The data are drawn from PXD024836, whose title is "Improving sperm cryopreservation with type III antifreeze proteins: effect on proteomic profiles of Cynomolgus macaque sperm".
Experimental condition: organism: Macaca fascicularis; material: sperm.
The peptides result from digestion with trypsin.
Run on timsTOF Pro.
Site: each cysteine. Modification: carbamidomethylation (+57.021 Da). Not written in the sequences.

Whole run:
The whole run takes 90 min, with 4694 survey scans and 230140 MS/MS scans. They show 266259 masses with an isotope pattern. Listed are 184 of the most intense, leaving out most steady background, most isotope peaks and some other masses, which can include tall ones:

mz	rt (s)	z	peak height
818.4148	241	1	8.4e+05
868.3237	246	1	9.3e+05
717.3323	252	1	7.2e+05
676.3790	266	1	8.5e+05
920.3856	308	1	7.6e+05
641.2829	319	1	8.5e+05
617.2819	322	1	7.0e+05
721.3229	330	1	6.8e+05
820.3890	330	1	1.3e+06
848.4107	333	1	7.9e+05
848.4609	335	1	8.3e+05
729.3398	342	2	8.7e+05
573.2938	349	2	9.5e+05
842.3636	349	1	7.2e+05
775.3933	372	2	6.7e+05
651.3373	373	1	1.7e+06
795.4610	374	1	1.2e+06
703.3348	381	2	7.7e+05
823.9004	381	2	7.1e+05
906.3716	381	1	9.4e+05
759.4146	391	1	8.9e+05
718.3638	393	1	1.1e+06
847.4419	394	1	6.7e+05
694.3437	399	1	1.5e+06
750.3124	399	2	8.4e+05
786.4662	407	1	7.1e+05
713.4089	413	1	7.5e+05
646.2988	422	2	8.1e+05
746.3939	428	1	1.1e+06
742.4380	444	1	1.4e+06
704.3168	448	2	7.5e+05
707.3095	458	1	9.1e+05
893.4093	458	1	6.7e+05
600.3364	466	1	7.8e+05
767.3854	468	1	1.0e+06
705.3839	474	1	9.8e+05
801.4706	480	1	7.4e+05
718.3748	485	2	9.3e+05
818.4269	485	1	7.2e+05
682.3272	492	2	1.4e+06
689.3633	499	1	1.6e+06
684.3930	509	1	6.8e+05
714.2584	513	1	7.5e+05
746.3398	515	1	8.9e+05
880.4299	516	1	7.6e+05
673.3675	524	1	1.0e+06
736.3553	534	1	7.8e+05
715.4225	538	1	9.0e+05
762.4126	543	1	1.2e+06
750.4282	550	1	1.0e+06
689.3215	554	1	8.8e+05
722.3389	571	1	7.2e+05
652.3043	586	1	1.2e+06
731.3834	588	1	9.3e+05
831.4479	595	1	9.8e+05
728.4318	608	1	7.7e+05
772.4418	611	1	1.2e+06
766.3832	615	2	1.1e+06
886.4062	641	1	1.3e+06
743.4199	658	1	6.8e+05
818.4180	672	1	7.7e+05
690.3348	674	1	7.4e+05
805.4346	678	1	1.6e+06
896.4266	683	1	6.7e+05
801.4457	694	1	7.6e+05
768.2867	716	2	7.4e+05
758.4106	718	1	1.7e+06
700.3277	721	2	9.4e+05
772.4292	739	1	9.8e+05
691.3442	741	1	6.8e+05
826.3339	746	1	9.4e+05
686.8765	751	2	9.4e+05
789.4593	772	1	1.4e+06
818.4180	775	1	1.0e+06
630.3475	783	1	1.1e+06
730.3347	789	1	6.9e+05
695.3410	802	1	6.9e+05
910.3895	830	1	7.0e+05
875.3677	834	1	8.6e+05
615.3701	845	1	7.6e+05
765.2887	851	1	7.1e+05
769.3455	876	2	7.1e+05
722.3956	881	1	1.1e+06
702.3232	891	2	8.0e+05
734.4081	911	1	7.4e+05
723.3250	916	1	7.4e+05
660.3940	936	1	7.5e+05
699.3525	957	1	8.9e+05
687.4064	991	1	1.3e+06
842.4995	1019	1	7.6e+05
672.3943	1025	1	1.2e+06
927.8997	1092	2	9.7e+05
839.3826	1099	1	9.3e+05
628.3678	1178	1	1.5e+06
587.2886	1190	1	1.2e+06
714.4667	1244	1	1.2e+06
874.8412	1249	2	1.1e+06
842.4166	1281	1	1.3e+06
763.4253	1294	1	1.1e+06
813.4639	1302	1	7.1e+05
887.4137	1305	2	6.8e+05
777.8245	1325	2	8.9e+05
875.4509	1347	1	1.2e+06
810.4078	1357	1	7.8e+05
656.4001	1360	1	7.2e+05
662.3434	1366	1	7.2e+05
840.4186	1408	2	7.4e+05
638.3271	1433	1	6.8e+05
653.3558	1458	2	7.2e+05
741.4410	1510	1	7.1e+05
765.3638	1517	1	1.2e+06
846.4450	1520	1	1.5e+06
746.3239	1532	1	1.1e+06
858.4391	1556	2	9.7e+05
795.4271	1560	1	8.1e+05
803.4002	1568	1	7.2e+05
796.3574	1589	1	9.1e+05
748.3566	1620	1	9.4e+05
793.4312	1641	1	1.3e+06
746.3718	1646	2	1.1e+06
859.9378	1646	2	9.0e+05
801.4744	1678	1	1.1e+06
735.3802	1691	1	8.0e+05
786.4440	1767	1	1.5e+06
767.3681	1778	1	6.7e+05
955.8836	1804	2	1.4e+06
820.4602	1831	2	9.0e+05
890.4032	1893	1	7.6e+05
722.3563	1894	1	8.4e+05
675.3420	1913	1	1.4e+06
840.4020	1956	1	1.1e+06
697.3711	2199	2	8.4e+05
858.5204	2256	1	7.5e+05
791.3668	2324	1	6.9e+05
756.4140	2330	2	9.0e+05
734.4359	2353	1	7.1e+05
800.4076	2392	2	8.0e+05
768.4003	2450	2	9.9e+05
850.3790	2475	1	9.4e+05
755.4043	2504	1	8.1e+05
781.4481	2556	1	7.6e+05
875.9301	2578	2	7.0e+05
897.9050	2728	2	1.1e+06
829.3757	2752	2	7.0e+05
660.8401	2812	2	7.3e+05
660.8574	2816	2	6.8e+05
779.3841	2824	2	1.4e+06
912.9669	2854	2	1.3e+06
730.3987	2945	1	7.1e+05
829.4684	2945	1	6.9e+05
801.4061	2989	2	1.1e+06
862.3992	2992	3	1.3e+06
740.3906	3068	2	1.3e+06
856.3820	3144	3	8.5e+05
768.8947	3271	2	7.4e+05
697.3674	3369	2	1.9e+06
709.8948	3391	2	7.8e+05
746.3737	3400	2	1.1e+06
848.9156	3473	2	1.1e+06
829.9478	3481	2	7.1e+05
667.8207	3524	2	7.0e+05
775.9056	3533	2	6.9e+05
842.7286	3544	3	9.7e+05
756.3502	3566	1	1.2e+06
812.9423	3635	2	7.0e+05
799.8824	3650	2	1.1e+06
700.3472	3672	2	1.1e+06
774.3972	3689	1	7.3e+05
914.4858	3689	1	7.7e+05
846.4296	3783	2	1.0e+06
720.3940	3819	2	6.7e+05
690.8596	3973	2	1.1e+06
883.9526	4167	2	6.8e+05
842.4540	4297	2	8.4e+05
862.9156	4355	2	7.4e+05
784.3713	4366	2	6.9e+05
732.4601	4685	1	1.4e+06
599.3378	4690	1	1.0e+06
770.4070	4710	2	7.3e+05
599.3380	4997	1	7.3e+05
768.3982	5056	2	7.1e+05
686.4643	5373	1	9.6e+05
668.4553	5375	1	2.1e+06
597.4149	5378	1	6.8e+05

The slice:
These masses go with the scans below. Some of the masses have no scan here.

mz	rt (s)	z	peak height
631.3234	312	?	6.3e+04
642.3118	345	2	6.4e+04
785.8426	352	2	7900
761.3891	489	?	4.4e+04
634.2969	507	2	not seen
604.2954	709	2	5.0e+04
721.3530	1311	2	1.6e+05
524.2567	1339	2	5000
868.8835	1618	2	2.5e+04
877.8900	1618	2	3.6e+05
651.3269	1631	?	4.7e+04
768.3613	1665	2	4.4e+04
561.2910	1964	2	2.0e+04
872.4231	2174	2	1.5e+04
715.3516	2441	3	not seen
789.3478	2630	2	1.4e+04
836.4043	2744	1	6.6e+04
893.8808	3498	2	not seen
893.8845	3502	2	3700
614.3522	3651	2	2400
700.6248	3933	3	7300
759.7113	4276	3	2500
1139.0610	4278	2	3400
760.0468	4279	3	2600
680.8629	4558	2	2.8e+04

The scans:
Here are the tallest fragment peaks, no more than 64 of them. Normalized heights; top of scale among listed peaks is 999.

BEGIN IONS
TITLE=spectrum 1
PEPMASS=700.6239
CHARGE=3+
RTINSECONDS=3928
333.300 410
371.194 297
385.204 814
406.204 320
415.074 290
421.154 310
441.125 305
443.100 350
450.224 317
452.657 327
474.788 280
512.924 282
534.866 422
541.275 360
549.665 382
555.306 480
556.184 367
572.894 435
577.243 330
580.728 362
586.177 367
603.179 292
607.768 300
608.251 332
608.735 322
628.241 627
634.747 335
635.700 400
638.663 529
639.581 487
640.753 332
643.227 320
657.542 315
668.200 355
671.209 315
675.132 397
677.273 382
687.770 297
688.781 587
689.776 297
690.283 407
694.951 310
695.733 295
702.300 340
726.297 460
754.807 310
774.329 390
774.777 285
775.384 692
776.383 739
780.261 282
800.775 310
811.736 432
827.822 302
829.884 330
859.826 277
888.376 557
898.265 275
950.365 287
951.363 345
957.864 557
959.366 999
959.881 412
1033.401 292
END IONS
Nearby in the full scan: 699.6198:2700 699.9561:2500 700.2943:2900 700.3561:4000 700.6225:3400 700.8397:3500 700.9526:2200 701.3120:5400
Ions assigned: no ion series assigned
Interpretation: no peptide assigned

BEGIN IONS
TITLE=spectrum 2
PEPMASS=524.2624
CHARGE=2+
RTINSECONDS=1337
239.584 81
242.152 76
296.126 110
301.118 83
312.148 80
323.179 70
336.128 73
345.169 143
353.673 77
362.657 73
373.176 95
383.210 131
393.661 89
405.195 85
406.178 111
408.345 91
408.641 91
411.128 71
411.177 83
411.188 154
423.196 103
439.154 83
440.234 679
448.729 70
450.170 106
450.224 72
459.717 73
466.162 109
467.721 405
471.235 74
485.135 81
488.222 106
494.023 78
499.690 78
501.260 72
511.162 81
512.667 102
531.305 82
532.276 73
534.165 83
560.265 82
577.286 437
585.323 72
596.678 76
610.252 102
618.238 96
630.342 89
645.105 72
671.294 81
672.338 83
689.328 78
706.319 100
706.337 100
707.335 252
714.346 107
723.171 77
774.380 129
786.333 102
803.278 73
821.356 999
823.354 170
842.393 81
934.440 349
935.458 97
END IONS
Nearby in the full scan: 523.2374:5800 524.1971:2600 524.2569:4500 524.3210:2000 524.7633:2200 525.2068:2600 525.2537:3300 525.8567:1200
Ions assigned: y(3) 383.210, y(4) 440.234, y(5) 577.286, y(6) 706.337, y(6)²⁺ 353.673, y(7) 821.356, y(7)²⁺ 411.188, y(8) 934.440, y(8)²⁺ 467.721, b(4) 471.235, y(5)-NH3 560.265, internal DEHG 439.154
Interpretation: LLDEHGHAR (firm)

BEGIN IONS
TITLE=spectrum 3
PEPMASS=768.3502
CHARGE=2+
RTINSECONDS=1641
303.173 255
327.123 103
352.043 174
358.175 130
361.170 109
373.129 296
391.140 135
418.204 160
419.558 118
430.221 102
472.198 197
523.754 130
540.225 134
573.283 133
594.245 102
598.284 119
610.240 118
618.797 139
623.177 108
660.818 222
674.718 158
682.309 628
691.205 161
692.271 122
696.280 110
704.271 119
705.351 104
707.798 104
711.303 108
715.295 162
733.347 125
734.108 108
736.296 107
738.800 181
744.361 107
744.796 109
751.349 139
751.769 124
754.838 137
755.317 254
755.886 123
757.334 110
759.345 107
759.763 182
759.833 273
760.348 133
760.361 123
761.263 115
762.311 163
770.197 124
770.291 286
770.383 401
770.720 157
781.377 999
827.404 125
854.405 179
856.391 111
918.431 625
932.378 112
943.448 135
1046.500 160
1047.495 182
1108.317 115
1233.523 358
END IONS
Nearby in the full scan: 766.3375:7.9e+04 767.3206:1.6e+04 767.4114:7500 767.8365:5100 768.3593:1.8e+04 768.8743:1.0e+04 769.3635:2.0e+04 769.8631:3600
Ions assigned: y(2) 303.173, y(3) 418.204, y(5) 682.309, y(6) 781.377, y(7) 918.431, y(8) 1046.500, y(8)²⁺ 523.754, y(9)²⁺ 573.283, b(4) 391.140, b(7) 755.317, b(8) 854.405, b(11) 1233.523, b(4)-H2O 373.129, b(5)-H2O 472.198, parent-H2O²⁺ 759.345, parent-NH3²⁺ 759.833, y(8) M+1 1047.495
Interpretation: SESSVQHVTYDQR (firm)

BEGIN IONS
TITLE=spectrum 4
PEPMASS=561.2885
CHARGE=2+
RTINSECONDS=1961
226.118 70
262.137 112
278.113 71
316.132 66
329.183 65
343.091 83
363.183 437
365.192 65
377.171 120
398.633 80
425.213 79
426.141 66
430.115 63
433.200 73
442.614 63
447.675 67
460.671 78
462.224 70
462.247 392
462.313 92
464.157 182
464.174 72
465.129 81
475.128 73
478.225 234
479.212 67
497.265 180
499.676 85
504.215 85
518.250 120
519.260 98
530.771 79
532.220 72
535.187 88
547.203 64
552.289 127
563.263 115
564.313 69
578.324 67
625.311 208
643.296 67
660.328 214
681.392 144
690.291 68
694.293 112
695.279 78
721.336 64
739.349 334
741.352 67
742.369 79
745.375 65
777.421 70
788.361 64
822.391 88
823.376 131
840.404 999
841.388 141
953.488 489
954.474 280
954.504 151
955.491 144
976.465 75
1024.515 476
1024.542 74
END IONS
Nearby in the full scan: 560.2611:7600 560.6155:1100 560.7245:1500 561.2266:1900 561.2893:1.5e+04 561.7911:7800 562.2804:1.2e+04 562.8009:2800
Ions assigned: y(2) 262.137, y(3) 363.183, y(4) 462.247, y(5) 625.311, y(6) 739.349, y(7) 840.404, y(8) 953.488, y(9) 1024.515, b(5) 497.265, b(6) 660.328, y(6)-H2O 721.336, y(7)-H2O 822.391, y(7)-NH3 823.376, b(6)-NH3 643.296, b(7)-NH3 742.369, parent-H2O²⁺ 552.289, internal TNYV 478.225
Interpretation: PAITNYVTDK (firm)

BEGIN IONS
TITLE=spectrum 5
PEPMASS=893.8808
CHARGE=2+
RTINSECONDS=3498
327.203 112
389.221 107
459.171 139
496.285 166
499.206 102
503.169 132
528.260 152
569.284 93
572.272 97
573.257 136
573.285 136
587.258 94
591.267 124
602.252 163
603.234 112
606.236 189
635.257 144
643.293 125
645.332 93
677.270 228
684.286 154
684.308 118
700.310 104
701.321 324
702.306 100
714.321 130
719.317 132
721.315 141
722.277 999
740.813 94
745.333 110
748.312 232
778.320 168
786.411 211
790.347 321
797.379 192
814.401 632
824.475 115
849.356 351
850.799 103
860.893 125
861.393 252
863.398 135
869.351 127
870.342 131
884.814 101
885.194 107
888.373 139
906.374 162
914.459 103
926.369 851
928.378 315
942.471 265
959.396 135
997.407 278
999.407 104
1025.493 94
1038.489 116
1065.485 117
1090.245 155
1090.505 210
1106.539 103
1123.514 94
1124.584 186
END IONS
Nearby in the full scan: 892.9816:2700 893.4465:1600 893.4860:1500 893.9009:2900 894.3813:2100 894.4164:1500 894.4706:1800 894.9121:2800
Ions assigned: y(5) 635.257, y(6) 722.277, y(7) 869.351, y(8) 926.369, y(9) 997.407, y(9)²⁺ 499.206, b(5) 528.260, b(6) 643.293, b(7) 790.347, b(8) 861.393, b(10) 1065.485, y(15)-H2O²⁺ 849.356, internal DLDD 459.171
Interpretation: ALDLDDFAGFSCDQGR (good)

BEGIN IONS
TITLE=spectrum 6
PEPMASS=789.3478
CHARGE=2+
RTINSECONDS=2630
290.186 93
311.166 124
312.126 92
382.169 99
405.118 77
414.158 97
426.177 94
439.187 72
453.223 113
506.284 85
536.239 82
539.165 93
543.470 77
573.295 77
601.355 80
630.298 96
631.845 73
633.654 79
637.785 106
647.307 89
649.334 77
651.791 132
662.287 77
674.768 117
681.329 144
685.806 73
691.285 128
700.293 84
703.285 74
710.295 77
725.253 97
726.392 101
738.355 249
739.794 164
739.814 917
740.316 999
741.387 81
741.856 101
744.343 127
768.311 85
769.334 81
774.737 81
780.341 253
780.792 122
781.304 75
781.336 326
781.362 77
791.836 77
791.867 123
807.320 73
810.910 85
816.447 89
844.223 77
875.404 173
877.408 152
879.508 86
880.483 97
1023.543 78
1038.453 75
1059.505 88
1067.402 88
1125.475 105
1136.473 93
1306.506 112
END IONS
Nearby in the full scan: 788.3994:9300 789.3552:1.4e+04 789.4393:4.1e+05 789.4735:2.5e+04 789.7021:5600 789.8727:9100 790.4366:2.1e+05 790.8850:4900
Ions assigned: y(3) 453.223, y(5) 681.329, y(6) 738.355, y(7) 875.404, y(9) 1136.473, y(11)²⁺ 691.285, y(12)²⁺ 739.814, b(3) 311.166, b(6) 703.285, b(10) 1125.475, parent-H2O²⁺ 780.341, y(12)²⁺ M+1 740.316
Interpretation: VPNMTCHGIDFMR (firm)

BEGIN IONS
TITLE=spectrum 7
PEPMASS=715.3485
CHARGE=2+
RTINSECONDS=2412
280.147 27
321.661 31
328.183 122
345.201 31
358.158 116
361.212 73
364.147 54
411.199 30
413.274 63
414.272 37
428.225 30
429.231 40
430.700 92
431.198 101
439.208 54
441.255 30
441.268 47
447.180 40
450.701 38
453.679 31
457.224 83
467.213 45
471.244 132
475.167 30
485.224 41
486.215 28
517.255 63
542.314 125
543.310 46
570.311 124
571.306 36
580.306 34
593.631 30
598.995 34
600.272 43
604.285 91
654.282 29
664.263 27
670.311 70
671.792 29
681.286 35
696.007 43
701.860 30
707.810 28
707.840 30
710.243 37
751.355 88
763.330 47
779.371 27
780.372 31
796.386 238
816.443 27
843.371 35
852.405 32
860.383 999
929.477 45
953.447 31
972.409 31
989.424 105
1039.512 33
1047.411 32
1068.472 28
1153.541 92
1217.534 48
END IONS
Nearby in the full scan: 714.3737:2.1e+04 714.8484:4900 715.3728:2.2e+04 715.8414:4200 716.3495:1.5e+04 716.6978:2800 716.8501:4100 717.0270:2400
Ions assigned: y(3) 361.212, y(7) 763.330, y(8) 860.383, y(8)²⁺ 430.700, y(9) 989.424, y(11) 1217.534, b(3) 328.183, b(4) 441.268, b(5) 570.311, y(8)-CH4SO 796.386, y(8)-NH3 843.371, y(9)-NH3 972.409, y(9)-H2O²⁺ 486.215, y(11)-CH4SO 1153.541, y(11)-H2O²⁺ 600.272, a(4) 413.274, a(5) 542.314, internal DLE 358.158, internal VDLE 457.224, y(8)²⁺ M+1 431.198
Interpretation: LVDLEPGT[Dehydrated]M[Oxidation]DSVR (tentative); alternatively LVDLEPGTM[Oxidation]D[Dehydrated]SVR (speculative)

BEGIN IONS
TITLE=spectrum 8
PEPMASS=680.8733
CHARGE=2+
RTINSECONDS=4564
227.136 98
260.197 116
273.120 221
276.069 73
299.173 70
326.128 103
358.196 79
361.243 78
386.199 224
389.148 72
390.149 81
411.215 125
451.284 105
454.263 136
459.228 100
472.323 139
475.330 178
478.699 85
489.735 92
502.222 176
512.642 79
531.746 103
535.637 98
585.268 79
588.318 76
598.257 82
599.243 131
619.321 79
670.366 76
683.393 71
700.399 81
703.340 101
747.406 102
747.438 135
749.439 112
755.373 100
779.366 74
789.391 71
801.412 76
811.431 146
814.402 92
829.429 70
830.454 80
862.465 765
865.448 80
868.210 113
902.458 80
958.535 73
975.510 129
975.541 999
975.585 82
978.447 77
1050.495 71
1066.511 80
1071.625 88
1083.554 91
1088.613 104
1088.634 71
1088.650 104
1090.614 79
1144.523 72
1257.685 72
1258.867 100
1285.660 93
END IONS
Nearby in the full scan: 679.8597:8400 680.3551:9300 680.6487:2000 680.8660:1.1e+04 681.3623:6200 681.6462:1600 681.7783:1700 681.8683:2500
Ions assigned: y(2) 260.197, y(3) 361.243, y(6) 747.438, y(7) 862.465, y(8) 975.541, y(9) 1088.634, b(3) 273.120, b(4) 386.199, y(8)-NH3 958.535, y(9)-NH3 1071.625, b(10)-H2O 1083.554, internal LDC 389.148
Interpretation: SANILDCLLTLK (firm)

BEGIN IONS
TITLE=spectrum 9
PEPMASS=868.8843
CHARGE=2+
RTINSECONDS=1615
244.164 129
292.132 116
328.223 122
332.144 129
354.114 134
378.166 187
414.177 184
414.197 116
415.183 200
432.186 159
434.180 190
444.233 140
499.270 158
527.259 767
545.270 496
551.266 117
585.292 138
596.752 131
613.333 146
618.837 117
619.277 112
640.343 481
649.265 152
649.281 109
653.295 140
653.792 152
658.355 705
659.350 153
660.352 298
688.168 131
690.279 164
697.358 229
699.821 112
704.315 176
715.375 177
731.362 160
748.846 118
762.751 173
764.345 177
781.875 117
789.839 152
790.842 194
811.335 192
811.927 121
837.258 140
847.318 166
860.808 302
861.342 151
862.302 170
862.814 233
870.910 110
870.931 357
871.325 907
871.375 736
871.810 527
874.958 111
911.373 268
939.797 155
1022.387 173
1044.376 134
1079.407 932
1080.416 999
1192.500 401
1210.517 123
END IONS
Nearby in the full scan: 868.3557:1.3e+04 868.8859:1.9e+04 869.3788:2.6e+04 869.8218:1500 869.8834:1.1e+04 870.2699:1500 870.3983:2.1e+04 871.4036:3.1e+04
Ions assigned: no ion series assigned
Interpretation: unassigned

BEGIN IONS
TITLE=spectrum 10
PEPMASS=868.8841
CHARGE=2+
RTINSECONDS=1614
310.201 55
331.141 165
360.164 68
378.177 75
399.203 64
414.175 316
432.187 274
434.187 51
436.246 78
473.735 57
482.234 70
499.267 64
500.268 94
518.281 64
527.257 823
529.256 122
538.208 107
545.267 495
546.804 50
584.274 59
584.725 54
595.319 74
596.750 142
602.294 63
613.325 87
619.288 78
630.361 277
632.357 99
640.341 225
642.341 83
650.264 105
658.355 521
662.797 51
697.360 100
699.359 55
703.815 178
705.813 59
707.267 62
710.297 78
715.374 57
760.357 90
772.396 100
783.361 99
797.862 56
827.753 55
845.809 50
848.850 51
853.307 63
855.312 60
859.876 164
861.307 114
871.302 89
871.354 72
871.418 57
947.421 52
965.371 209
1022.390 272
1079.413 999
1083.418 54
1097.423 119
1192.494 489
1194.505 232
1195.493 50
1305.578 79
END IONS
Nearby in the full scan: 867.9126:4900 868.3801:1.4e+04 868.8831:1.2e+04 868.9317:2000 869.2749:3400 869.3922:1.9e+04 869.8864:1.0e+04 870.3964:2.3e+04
Ions assigned: y(3) 378.177, y(4) 538.208, y(6) 710.297, y(9) 965.371, y(10) 1022.390, y(11) 1079.413, y(12) 1192.494, y(12)²⁺ 596.750, y(13) 1305.578, y(14)²⁺ 703.815, y(15)²⁺ 760.357, b(3) 331.141, b(4) 432.187, b(5) 545.267, b(6) 658.355, b(7) 715.374, b(8) 772.396, y(3)-H2O 360.164, b(4)-H2O 414.175, b(5)-H2O 527.257, b(6)-H2O 640.341, b(7)-H2O 697.360, a(6) 630.361, parent-H2O²⁺ 859.876
Interpretation: GCITIIGGGDT[Dehydrated]ATCCAK (tentative); alternatively GCITIIGGGD[Dehydrated]TATCCAK (speculative); alternatively GCITIIGGGDTAT[Dehydrated]CCAK (speculative)

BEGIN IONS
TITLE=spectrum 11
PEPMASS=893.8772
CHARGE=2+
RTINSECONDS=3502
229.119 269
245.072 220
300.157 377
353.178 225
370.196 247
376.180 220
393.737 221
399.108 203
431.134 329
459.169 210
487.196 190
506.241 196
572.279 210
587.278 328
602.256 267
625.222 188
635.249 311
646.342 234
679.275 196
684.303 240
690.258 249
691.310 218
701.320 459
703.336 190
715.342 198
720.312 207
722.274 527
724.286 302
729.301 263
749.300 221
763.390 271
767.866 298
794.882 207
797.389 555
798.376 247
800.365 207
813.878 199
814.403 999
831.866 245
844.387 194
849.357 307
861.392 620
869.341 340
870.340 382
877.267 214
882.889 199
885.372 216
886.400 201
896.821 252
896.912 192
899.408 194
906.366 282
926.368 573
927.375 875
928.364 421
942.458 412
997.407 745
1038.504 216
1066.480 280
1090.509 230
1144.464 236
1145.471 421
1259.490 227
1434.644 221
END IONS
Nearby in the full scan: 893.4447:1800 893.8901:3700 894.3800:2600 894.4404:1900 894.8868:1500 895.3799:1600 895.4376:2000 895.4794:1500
The same precursor as scan 5 and at about the same time. Recurring here: that scan's b(8), y(5), y(6), y(7), y(8) and y(9).
Ions assigned: y(5) 635.249, y(6) 722.274, y(7) 869.341, y(8) 926.368, y(9) 997.407, y(10) 1144.464, y(11) 1259.490, b(3) 300.157, b(8) 861.392, y(15)-H2O²⁺ 849.357, parent-NH3²⁺ 885.372, internal DLDD 459.169
Interpretation: ALDLDDFAGFSCDQGR (firm)

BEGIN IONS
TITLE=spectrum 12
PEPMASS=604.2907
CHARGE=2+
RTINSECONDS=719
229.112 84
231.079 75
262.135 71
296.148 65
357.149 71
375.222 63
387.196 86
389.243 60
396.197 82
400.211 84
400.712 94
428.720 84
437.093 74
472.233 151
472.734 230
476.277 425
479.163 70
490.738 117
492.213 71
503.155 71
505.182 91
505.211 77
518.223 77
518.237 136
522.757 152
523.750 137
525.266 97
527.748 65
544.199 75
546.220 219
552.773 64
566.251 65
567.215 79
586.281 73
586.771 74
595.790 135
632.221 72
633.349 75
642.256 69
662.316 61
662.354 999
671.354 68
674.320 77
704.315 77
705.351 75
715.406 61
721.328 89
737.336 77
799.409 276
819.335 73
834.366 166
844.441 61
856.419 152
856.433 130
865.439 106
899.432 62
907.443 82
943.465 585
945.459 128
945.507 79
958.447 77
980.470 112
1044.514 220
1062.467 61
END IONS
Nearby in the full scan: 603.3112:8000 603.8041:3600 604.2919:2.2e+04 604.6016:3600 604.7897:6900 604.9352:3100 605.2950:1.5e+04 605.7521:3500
Ions assigned: y(3) 389.243, y(4) 476.277, y(5) 662.354, y(6) 799.409, y(6)²⁺ 400.211, y(7) 856.433, y(7)²⁺ 428.720, y(8) 943.465, y(8)²⁺ 472.233, y(9) 1044.514, y(9)²⁺ 522.757, b(5) 546.220, b(7) 819.335, internal WSL 387.196
Interpretation: YTSGHWSLTR (firm)

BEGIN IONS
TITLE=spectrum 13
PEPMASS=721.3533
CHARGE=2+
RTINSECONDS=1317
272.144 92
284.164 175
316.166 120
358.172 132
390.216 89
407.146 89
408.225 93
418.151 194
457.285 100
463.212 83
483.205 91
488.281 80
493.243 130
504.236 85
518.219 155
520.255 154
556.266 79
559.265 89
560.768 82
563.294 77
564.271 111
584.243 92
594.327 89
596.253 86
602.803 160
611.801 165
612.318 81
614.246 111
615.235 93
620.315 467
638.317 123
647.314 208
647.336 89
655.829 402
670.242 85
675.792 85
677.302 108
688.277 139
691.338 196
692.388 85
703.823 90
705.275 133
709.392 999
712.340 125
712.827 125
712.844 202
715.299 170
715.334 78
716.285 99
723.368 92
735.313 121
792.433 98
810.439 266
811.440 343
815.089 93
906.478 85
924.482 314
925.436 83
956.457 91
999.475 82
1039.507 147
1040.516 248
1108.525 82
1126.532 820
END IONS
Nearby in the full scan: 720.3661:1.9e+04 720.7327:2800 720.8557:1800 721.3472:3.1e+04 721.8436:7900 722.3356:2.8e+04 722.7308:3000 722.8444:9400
Ions assigned: y(7) 709.392, y(8) 810.439, y(9) 924.482, y(10) 1039.507, y(10)²⁺ 520.255, y(11) 1126.532, y(12)²⁺ 620.315, y(13)²⁺ 655.829, b(3) 316.166, b(5) 518.219, y(6)-H2O 594.327, y(8)-H2O 792.433, y(9)-H2O 906.478, y(11)-H2O 1108.525, y(12)-NH3²⁺ 611.801, y(13)-NH3²⁺ 647.314, b(6)-NH3 615.235, b(7)-H2O 715.299, b(7)-NH3 716.285, parent-H2O²⁺ 712.340, parent-NH3²⁺ 712.844, internal SDNT 418.151
Interpretation: MALSDNTPAGVTHK (firm)

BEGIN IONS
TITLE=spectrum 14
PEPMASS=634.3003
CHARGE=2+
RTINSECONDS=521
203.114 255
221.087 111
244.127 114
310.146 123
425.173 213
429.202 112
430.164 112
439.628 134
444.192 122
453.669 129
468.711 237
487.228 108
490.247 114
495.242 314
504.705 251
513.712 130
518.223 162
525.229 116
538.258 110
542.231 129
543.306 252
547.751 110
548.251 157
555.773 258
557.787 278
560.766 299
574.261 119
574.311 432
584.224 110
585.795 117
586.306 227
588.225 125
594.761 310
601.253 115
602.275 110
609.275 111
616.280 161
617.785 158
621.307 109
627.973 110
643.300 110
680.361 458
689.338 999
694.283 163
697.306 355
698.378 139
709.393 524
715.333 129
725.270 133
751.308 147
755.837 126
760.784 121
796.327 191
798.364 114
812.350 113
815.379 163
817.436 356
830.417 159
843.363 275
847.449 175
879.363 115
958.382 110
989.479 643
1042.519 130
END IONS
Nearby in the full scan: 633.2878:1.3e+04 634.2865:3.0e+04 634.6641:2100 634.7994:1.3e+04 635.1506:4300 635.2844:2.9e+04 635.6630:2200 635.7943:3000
Ions assigned: y(5) 574.311, y(6) 689.338, y(7) 817.436, y(9) 989.479, y(9)²⁺ 495.242, y(10)²⁺ 560.766, b(6) 694.283, b(7) 751.308, b(8) 879.363
Interpretation: FMGDKDGQLEK (firm)

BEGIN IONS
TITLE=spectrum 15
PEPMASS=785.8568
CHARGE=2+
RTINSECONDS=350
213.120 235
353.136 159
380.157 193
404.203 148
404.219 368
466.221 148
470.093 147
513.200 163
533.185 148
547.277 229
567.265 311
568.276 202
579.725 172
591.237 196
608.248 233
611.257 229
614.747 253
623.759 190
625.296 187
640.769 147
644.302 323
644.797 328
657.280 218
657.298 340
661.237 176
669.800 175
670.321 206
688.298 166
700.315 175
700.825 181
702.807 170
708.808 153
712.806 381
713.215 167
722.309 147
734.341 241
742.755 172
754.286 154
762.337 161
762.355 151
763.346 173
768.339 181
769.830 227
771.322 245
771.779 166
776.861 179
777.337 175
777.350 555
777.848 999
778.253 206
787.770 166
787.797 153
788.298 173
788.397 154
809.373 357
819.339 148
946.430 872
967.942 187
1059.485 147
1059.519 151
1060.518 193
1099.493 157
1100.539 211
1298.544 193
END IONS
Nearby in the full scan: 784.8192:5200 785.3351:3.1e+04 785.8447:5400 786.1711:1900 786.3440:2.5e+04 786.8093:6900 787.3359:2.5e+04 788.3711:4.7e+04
Ions assigned: y(3) 404.219, y(6) 809.373, y(7) 946.430, y(8) 1059.519, y(10)²⁺ 644.302, b(6) 625.296, b(7) 762.355, b(12)²⁺ 712.806, y(11)-NH3²⁺ 700.315, b(4)-H2O 380.157, parent-H2O²⁺ 776.861, parent-NH3²⁺ 777.350, y(10)²⁺ M+1 644.797, parent-NH3²⁺ M+1 777.848, y(8) M+1 1060.518
Interpretation: GPENNLHNQYEQK (firm)

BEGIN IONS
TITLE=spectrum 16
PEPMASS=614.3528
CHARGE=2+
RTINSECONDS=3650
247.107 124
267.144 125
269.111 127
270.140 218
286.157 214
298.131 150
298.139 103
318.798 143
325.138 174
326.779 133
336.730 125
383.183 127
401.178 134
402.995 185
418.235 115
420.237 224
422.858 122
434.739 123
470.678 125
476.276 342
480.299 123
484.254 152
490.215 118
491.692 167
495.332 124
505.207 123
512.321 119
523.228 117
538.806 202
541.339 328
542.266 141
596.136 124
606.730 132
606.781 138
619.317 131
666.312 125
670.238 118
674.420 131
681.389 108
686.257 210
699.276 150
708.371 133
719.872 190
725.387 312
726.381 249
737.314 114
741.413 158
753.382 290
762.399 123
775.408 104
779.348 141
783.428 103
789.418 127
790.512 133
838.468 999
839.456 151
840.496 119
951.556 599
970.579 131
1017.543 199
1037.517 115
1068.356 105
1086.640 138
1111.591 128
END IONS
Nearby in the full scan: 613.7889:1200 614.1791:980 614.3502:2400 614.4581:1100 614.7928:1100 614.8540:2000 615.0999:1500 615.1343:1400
Ions assigned: y(5) 541.339, y(7) 725.387, y(8) 838.468, y(9) 951.556, y(9)²⁺ 476.276, y(7)-NH3 708.371, internal LS[Dehydrated]D 298.139
Interpretation: YLLLS[Dehydrated]DLPGVR (speculative); alternatively YLLLSD[Dehydrated]LPGVR (speculative)

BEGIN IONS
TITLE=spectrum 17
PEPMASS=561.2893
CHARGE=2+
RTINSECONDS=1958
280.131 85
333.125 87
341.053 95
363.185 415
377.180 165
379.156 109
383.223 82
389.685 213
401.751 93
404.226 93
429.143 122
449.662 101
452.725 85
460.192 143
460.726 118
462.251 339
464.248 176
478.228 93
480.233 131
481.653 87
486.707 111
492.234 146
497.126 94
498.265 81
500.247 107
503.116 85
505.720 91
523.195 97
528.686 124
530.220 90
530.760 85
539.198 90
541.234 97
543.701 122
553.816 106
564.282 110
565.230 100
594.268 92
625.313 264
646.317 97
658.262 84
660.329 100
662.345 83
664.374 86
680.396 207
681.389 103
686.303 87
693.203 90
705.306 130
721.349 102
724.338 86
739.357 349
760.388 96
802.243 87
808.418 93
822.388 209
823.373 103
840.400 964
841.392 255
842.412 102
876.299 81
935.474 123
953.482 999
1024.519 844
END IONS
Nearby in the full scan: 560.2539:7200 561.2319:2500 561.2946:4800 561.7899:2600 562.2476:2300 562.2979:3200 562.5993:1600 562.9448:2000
The same precursor as scan 4 and at about the same time. The peaks in common include that scan's b(6), y(3), y(4), y(5), y(6), y(7), y(8) and y(9).
Ions assigned: y(3) 363.185, y(4) 462.251, y(5) 625.313, y(6) 739.357, y(7) 840.400, y(8) 953.482, y(9) 1024.519, b(4) 383.223, b(6) 660.329, y(6)-H2O 721.349, y(7)-H2O 822.388, y(7)-NH3 823.373, y(8)-H2O 935.474, internal NYV 377.180, internal TNY 379.156, internal TNYV 478.228
Interpretation: PAITNYVTDK (firm)

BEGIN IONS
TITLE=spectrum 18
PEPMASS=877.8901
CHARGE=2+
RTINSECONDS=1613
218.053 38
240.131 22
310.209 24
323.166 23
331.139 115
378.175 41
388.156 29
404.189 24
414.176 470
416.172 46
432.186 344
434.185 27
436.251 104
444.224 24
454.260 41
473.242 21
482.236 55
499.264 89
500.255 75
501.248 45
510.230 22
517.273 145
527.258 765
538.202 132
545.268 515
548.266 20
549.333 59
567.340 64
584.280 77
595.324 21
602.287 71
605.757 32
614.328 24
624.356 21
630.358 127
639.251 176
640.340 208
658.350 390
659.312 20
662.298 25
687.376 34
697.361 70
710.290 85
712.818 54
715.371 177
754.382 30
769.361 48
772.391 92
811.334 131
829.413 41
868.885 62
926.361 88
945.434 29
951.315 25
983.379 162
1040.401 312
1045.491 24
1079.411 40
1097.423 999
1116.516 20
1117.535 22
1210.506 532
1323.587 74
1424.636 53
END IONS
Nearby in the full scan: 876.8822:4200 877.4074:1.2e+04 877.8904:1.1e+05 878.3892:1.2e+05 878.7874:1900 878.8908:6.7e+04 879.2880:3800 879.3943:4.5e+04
Ions assigned: y(3) 378.175, y(4) 538.202, y(5) 639.251, y(6) 710.290, y(7) 811.334, y(8) 926.361, y(9) 983.379, y(10) 1040.401, y(11) 1097.423, y(12) 1210.506, y(12)²⁺ 605.757, y(13) 1323.587, y(13)²⁺ 662.298, y(14) 1424.636, y(14)²⁺ 712.818, y(15)²⁺ 769.361, b(3) 331.139, b(4) 432.186, b(5) 545.268, b(6) 658.350, b(7) 715.371, b(8) 772.391, b(9) 829.413, b(11) 1045.491, b(12) 1116.516, y(11)-H2O 1079.411, b(4)-H2O 414.176, b(5)-H2O 527.258, b(6)-H2O 640.340, b(7)-H2O 697.361, b(8)-H2O 754.382, a(4) 404.189, a(5) 517.273, a(6) 630.358, a(7) 687.376, parent-H2O²⁺ 868.885
Interpretation: GCITIIGGGDTATCCAK (firm)

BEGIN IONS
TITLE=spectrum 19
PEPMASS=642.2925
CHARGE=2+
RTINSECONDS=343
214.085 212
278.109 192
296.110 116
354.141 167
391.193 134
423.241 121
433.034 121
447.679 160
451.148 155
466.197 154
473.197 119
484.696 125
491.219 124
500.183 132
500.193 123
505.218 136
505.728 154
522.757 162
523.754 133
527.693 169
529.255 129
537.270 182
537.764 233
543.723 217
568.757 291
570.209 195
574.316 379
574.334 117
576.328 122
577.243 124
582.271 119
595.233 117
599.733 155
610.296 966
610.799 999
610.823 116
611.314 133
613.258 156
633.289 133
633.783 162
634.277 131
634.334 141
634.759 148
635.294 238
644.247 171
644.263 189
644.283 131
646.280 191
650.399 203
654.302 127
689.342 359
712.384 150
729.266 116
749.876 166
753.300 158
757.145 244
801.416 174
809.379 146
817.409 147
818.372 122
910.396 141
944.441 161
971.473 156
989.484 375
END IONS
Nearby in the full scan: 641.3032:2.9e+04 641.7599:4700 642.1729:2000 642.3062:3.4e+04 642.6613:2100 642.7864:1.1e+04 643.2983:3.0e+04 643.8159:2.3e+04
Against scan 14, this peptide measures about 15.98 Da heavier. The peaks in common include that scan's y(5), y(6) and y(9). Shifted by that mass, divided by the ion's charge: scan 14's y(10)²⁺ to 568.757.
Ions assigned: y(5) 574.316, y(6) 689.342, y(9) 989.484, y(10)²⁺ 568.757, y(9)-H2O 971.473, b(5)-H2O 577.243, b(6)-CH4SO 646.280, b(9)-CH4SO 944.441, parent-H2O²⁺ 633.289, parent-NH3²⁺ 633.783
Interpretation: FM[Oxidation]GDKDGQLEK (tentative)

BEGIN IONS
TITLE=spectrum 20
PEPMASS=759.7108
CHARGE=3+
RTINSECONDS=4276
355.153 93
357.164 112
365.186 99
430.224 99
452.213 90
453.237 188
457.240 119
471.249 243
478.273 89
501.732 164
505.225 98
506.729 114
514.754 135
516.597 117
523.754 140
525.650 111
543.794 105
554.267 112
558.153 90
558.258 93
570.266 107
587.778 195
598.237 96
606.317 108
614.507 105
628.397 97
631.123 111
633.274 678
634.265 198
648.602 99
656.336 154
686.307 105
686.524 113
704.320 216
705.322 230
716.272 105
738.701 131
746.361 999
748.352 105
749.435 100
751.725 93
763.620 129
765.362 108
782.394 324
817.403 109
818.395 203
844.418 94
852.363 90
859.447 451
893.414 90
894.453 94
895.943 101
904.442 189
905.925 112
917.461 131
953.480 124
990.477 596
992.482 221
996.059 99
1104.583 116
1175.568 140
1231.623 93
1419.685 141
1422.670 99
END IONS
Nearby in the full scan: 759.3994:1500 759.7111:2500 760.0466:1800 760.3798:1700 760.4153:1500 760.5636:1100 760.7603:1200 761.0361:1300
Ions assigned: y(5) 633.274, y(6) 746.361, y(7) 859.447, y(7)²⁺ 430.224, y(8) 990.477, y(10) 1231.623, y(16)²⁺ 953.480, b(5) 471.249, b(8) 782.394, b(4)-NH3 355.153, b(5)-H2O 453.237, b(8)-NH3 765.362, internal PDVYTQ 704.320
Interpretation: TVGNVPDVYTQIMLLENENK (good)

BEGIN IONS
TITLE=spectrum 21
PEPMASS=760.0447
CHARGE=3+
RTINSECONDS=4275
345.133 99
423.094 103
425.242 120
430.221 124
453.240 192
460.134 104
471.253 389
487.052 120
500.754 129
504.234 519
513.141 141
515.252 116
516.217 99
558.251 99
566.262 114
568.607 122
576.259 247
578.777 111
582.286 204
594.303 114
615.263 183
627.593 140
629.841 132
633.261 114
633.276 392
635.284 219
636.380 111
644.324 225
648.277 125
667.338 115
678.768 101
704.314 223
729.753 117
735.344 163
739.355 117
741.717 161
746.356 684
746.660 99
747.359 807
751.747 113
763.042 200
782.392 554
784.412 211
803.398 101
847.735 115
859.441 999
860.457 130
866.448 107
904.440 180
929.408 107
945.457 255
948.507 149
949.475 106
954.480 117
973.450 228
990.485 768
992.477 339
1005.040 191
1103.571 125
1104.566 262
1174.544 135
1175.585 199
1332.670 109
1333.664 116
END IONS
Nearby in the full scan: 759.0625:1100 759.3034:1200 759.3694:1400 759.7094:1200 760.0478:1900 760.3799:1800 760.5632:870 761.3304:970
Ions assigned: y(4) 504.234, y(5) 633.276, y(6) 746.356, y(7) 859.441, y(7)²⁺ 430.221, y(8) 990.485, y(9) 1103.571, y(11) 1332.670, b(5) 471.253, b(8) 782.392, b(9) 945.457, b(11) 1174.544, y(5)-H2O 615.263, y(8)-NH3 973.450, y(12)-H2O²⁺ 739.355, b(5)-H2O 453.240, internal PDVYT 576.259, internal PDVYTQ 704.314, y(6) M+1 747.359, y(9) M+1 1104.566, y(11) M+1 1333.664
Interpretation: TVGNVPDVYTQIMLLENENK as its M+1 isotope (good)

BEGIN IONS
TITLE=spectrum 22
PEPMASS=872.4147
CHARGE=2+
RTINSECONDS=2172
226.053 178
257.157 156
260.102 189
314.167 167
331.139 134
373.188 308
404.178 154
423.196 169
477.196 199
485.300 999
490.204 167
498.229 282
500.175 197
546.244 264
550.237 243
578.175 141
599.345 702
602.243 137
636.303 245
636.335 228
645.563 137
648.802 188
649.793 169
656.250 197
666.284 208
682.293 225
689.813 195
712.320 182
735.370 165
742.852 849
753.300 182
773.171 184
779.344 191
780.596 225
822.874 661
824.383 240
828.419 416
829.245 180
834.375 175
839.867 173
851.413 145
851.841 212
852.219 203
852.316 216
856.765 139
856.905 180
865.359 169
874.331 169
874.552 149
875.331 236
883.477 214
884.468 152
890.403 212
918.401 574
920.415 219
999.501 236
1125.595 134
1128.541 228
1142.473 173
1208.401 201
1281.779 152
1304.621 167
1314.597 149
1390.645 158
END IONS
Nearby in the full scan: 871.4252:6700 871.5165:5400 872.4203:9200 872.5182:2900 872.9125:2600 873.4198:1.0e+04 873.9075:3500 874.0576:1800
Ions assigned: y(4) 485.300, y(5) 599.345, y(8) 884.468, y(9) 999.501, y(10) 1128.541, y(12) 1314.597, y(14)²⁺ 742.852, y(15)²⁺ 822.874, b(2) 260.102, b(3) 373.188, y(2)-H2O 257.157, y(12)-H2O²⁺ 648.802, internal CIG 331.139
Interpretation: VCIGDAEDDGLNPIQK (good)

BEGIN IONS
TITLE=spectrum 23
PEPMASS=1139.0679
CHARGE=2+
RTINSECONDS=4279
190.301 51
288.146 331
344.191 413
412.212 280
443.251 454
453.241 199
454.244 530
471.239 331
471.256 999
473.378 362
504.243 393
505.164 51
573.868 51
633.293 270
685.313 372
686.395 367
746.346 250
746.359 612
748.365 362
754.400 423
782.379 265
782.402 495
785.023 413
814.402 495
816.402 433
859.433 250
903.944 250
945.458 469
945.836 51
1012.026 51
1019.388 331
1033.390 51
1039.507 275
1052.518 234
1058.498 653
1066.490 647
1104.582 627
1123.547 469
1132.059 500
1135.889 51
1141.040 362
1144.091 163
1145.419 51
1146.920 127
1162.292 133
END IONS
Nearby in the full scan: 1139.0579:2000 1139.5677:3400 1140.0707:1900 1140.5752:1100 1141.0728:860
Same neutral mass as scan 20, at another charge and at about the same time. The peaks in common include that scan's b(5), b(8), y(6) and y(7).
Ions assigned: y(4) 504.243, y(5) 633.293, y(6) 746.359, y(7) 859.433, y(12)²⁺ 748.365, y(15)²⁺ 903.944, b(5) 471.256, b(8) 782.402, b(9) 945.458, b(5)-H2O 453.241
Interpretation: TVGNVPDVYTQIMLLENENK (good)

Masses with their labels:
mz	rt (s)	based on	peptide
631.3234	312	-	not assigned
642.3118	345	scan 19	FM[Oxidation]GDKDGQLEK (uncertain)
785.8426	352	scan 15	GPENNLHNQYEQK
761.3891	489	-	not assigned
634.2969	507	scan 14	FMGDKDGQLEK
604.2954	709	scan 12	YTSGHWSLTR
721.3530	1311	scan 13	MALSDNTPAGVTHK
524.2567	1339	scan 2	LLDEHGHAR
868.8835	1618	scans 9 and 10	GCITIIGGGDT[Dehydrated]ATCCAK (site uncertain)
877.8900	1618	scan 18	GCITIIGGGDTATCCAK
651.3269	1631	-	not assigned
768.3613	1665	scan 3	SESSVQHVTYDQR
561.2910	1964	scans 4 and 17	PAITNYVTDK
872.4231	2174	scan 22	VCIGDAEDDGLNPIQK
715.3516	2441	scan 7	LVDLEPGT[Dehydrated]M[Oxidation]DSVR (site uncertain)
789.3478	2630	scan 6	VPNMTCHGIDFMR
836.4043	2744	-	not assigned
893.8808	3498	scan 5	ALDLDDFAGFSCDQGR
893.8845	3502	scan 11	ALDLDDFAGFSCDQGR
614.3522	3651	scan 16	YLLLS[Dehydrated]DLPGVR (only a guess)
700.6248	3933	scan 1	not assigned
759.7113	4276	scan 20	TVGNVPDVYTQIMLLENENK
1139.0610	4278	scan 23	TVGNVPDVYTQIMLLENENK
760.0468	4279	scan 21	TVGNVPDVYTQIMLLENENK as its M+1 isotope
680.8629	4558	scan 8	SANILDCLLTLK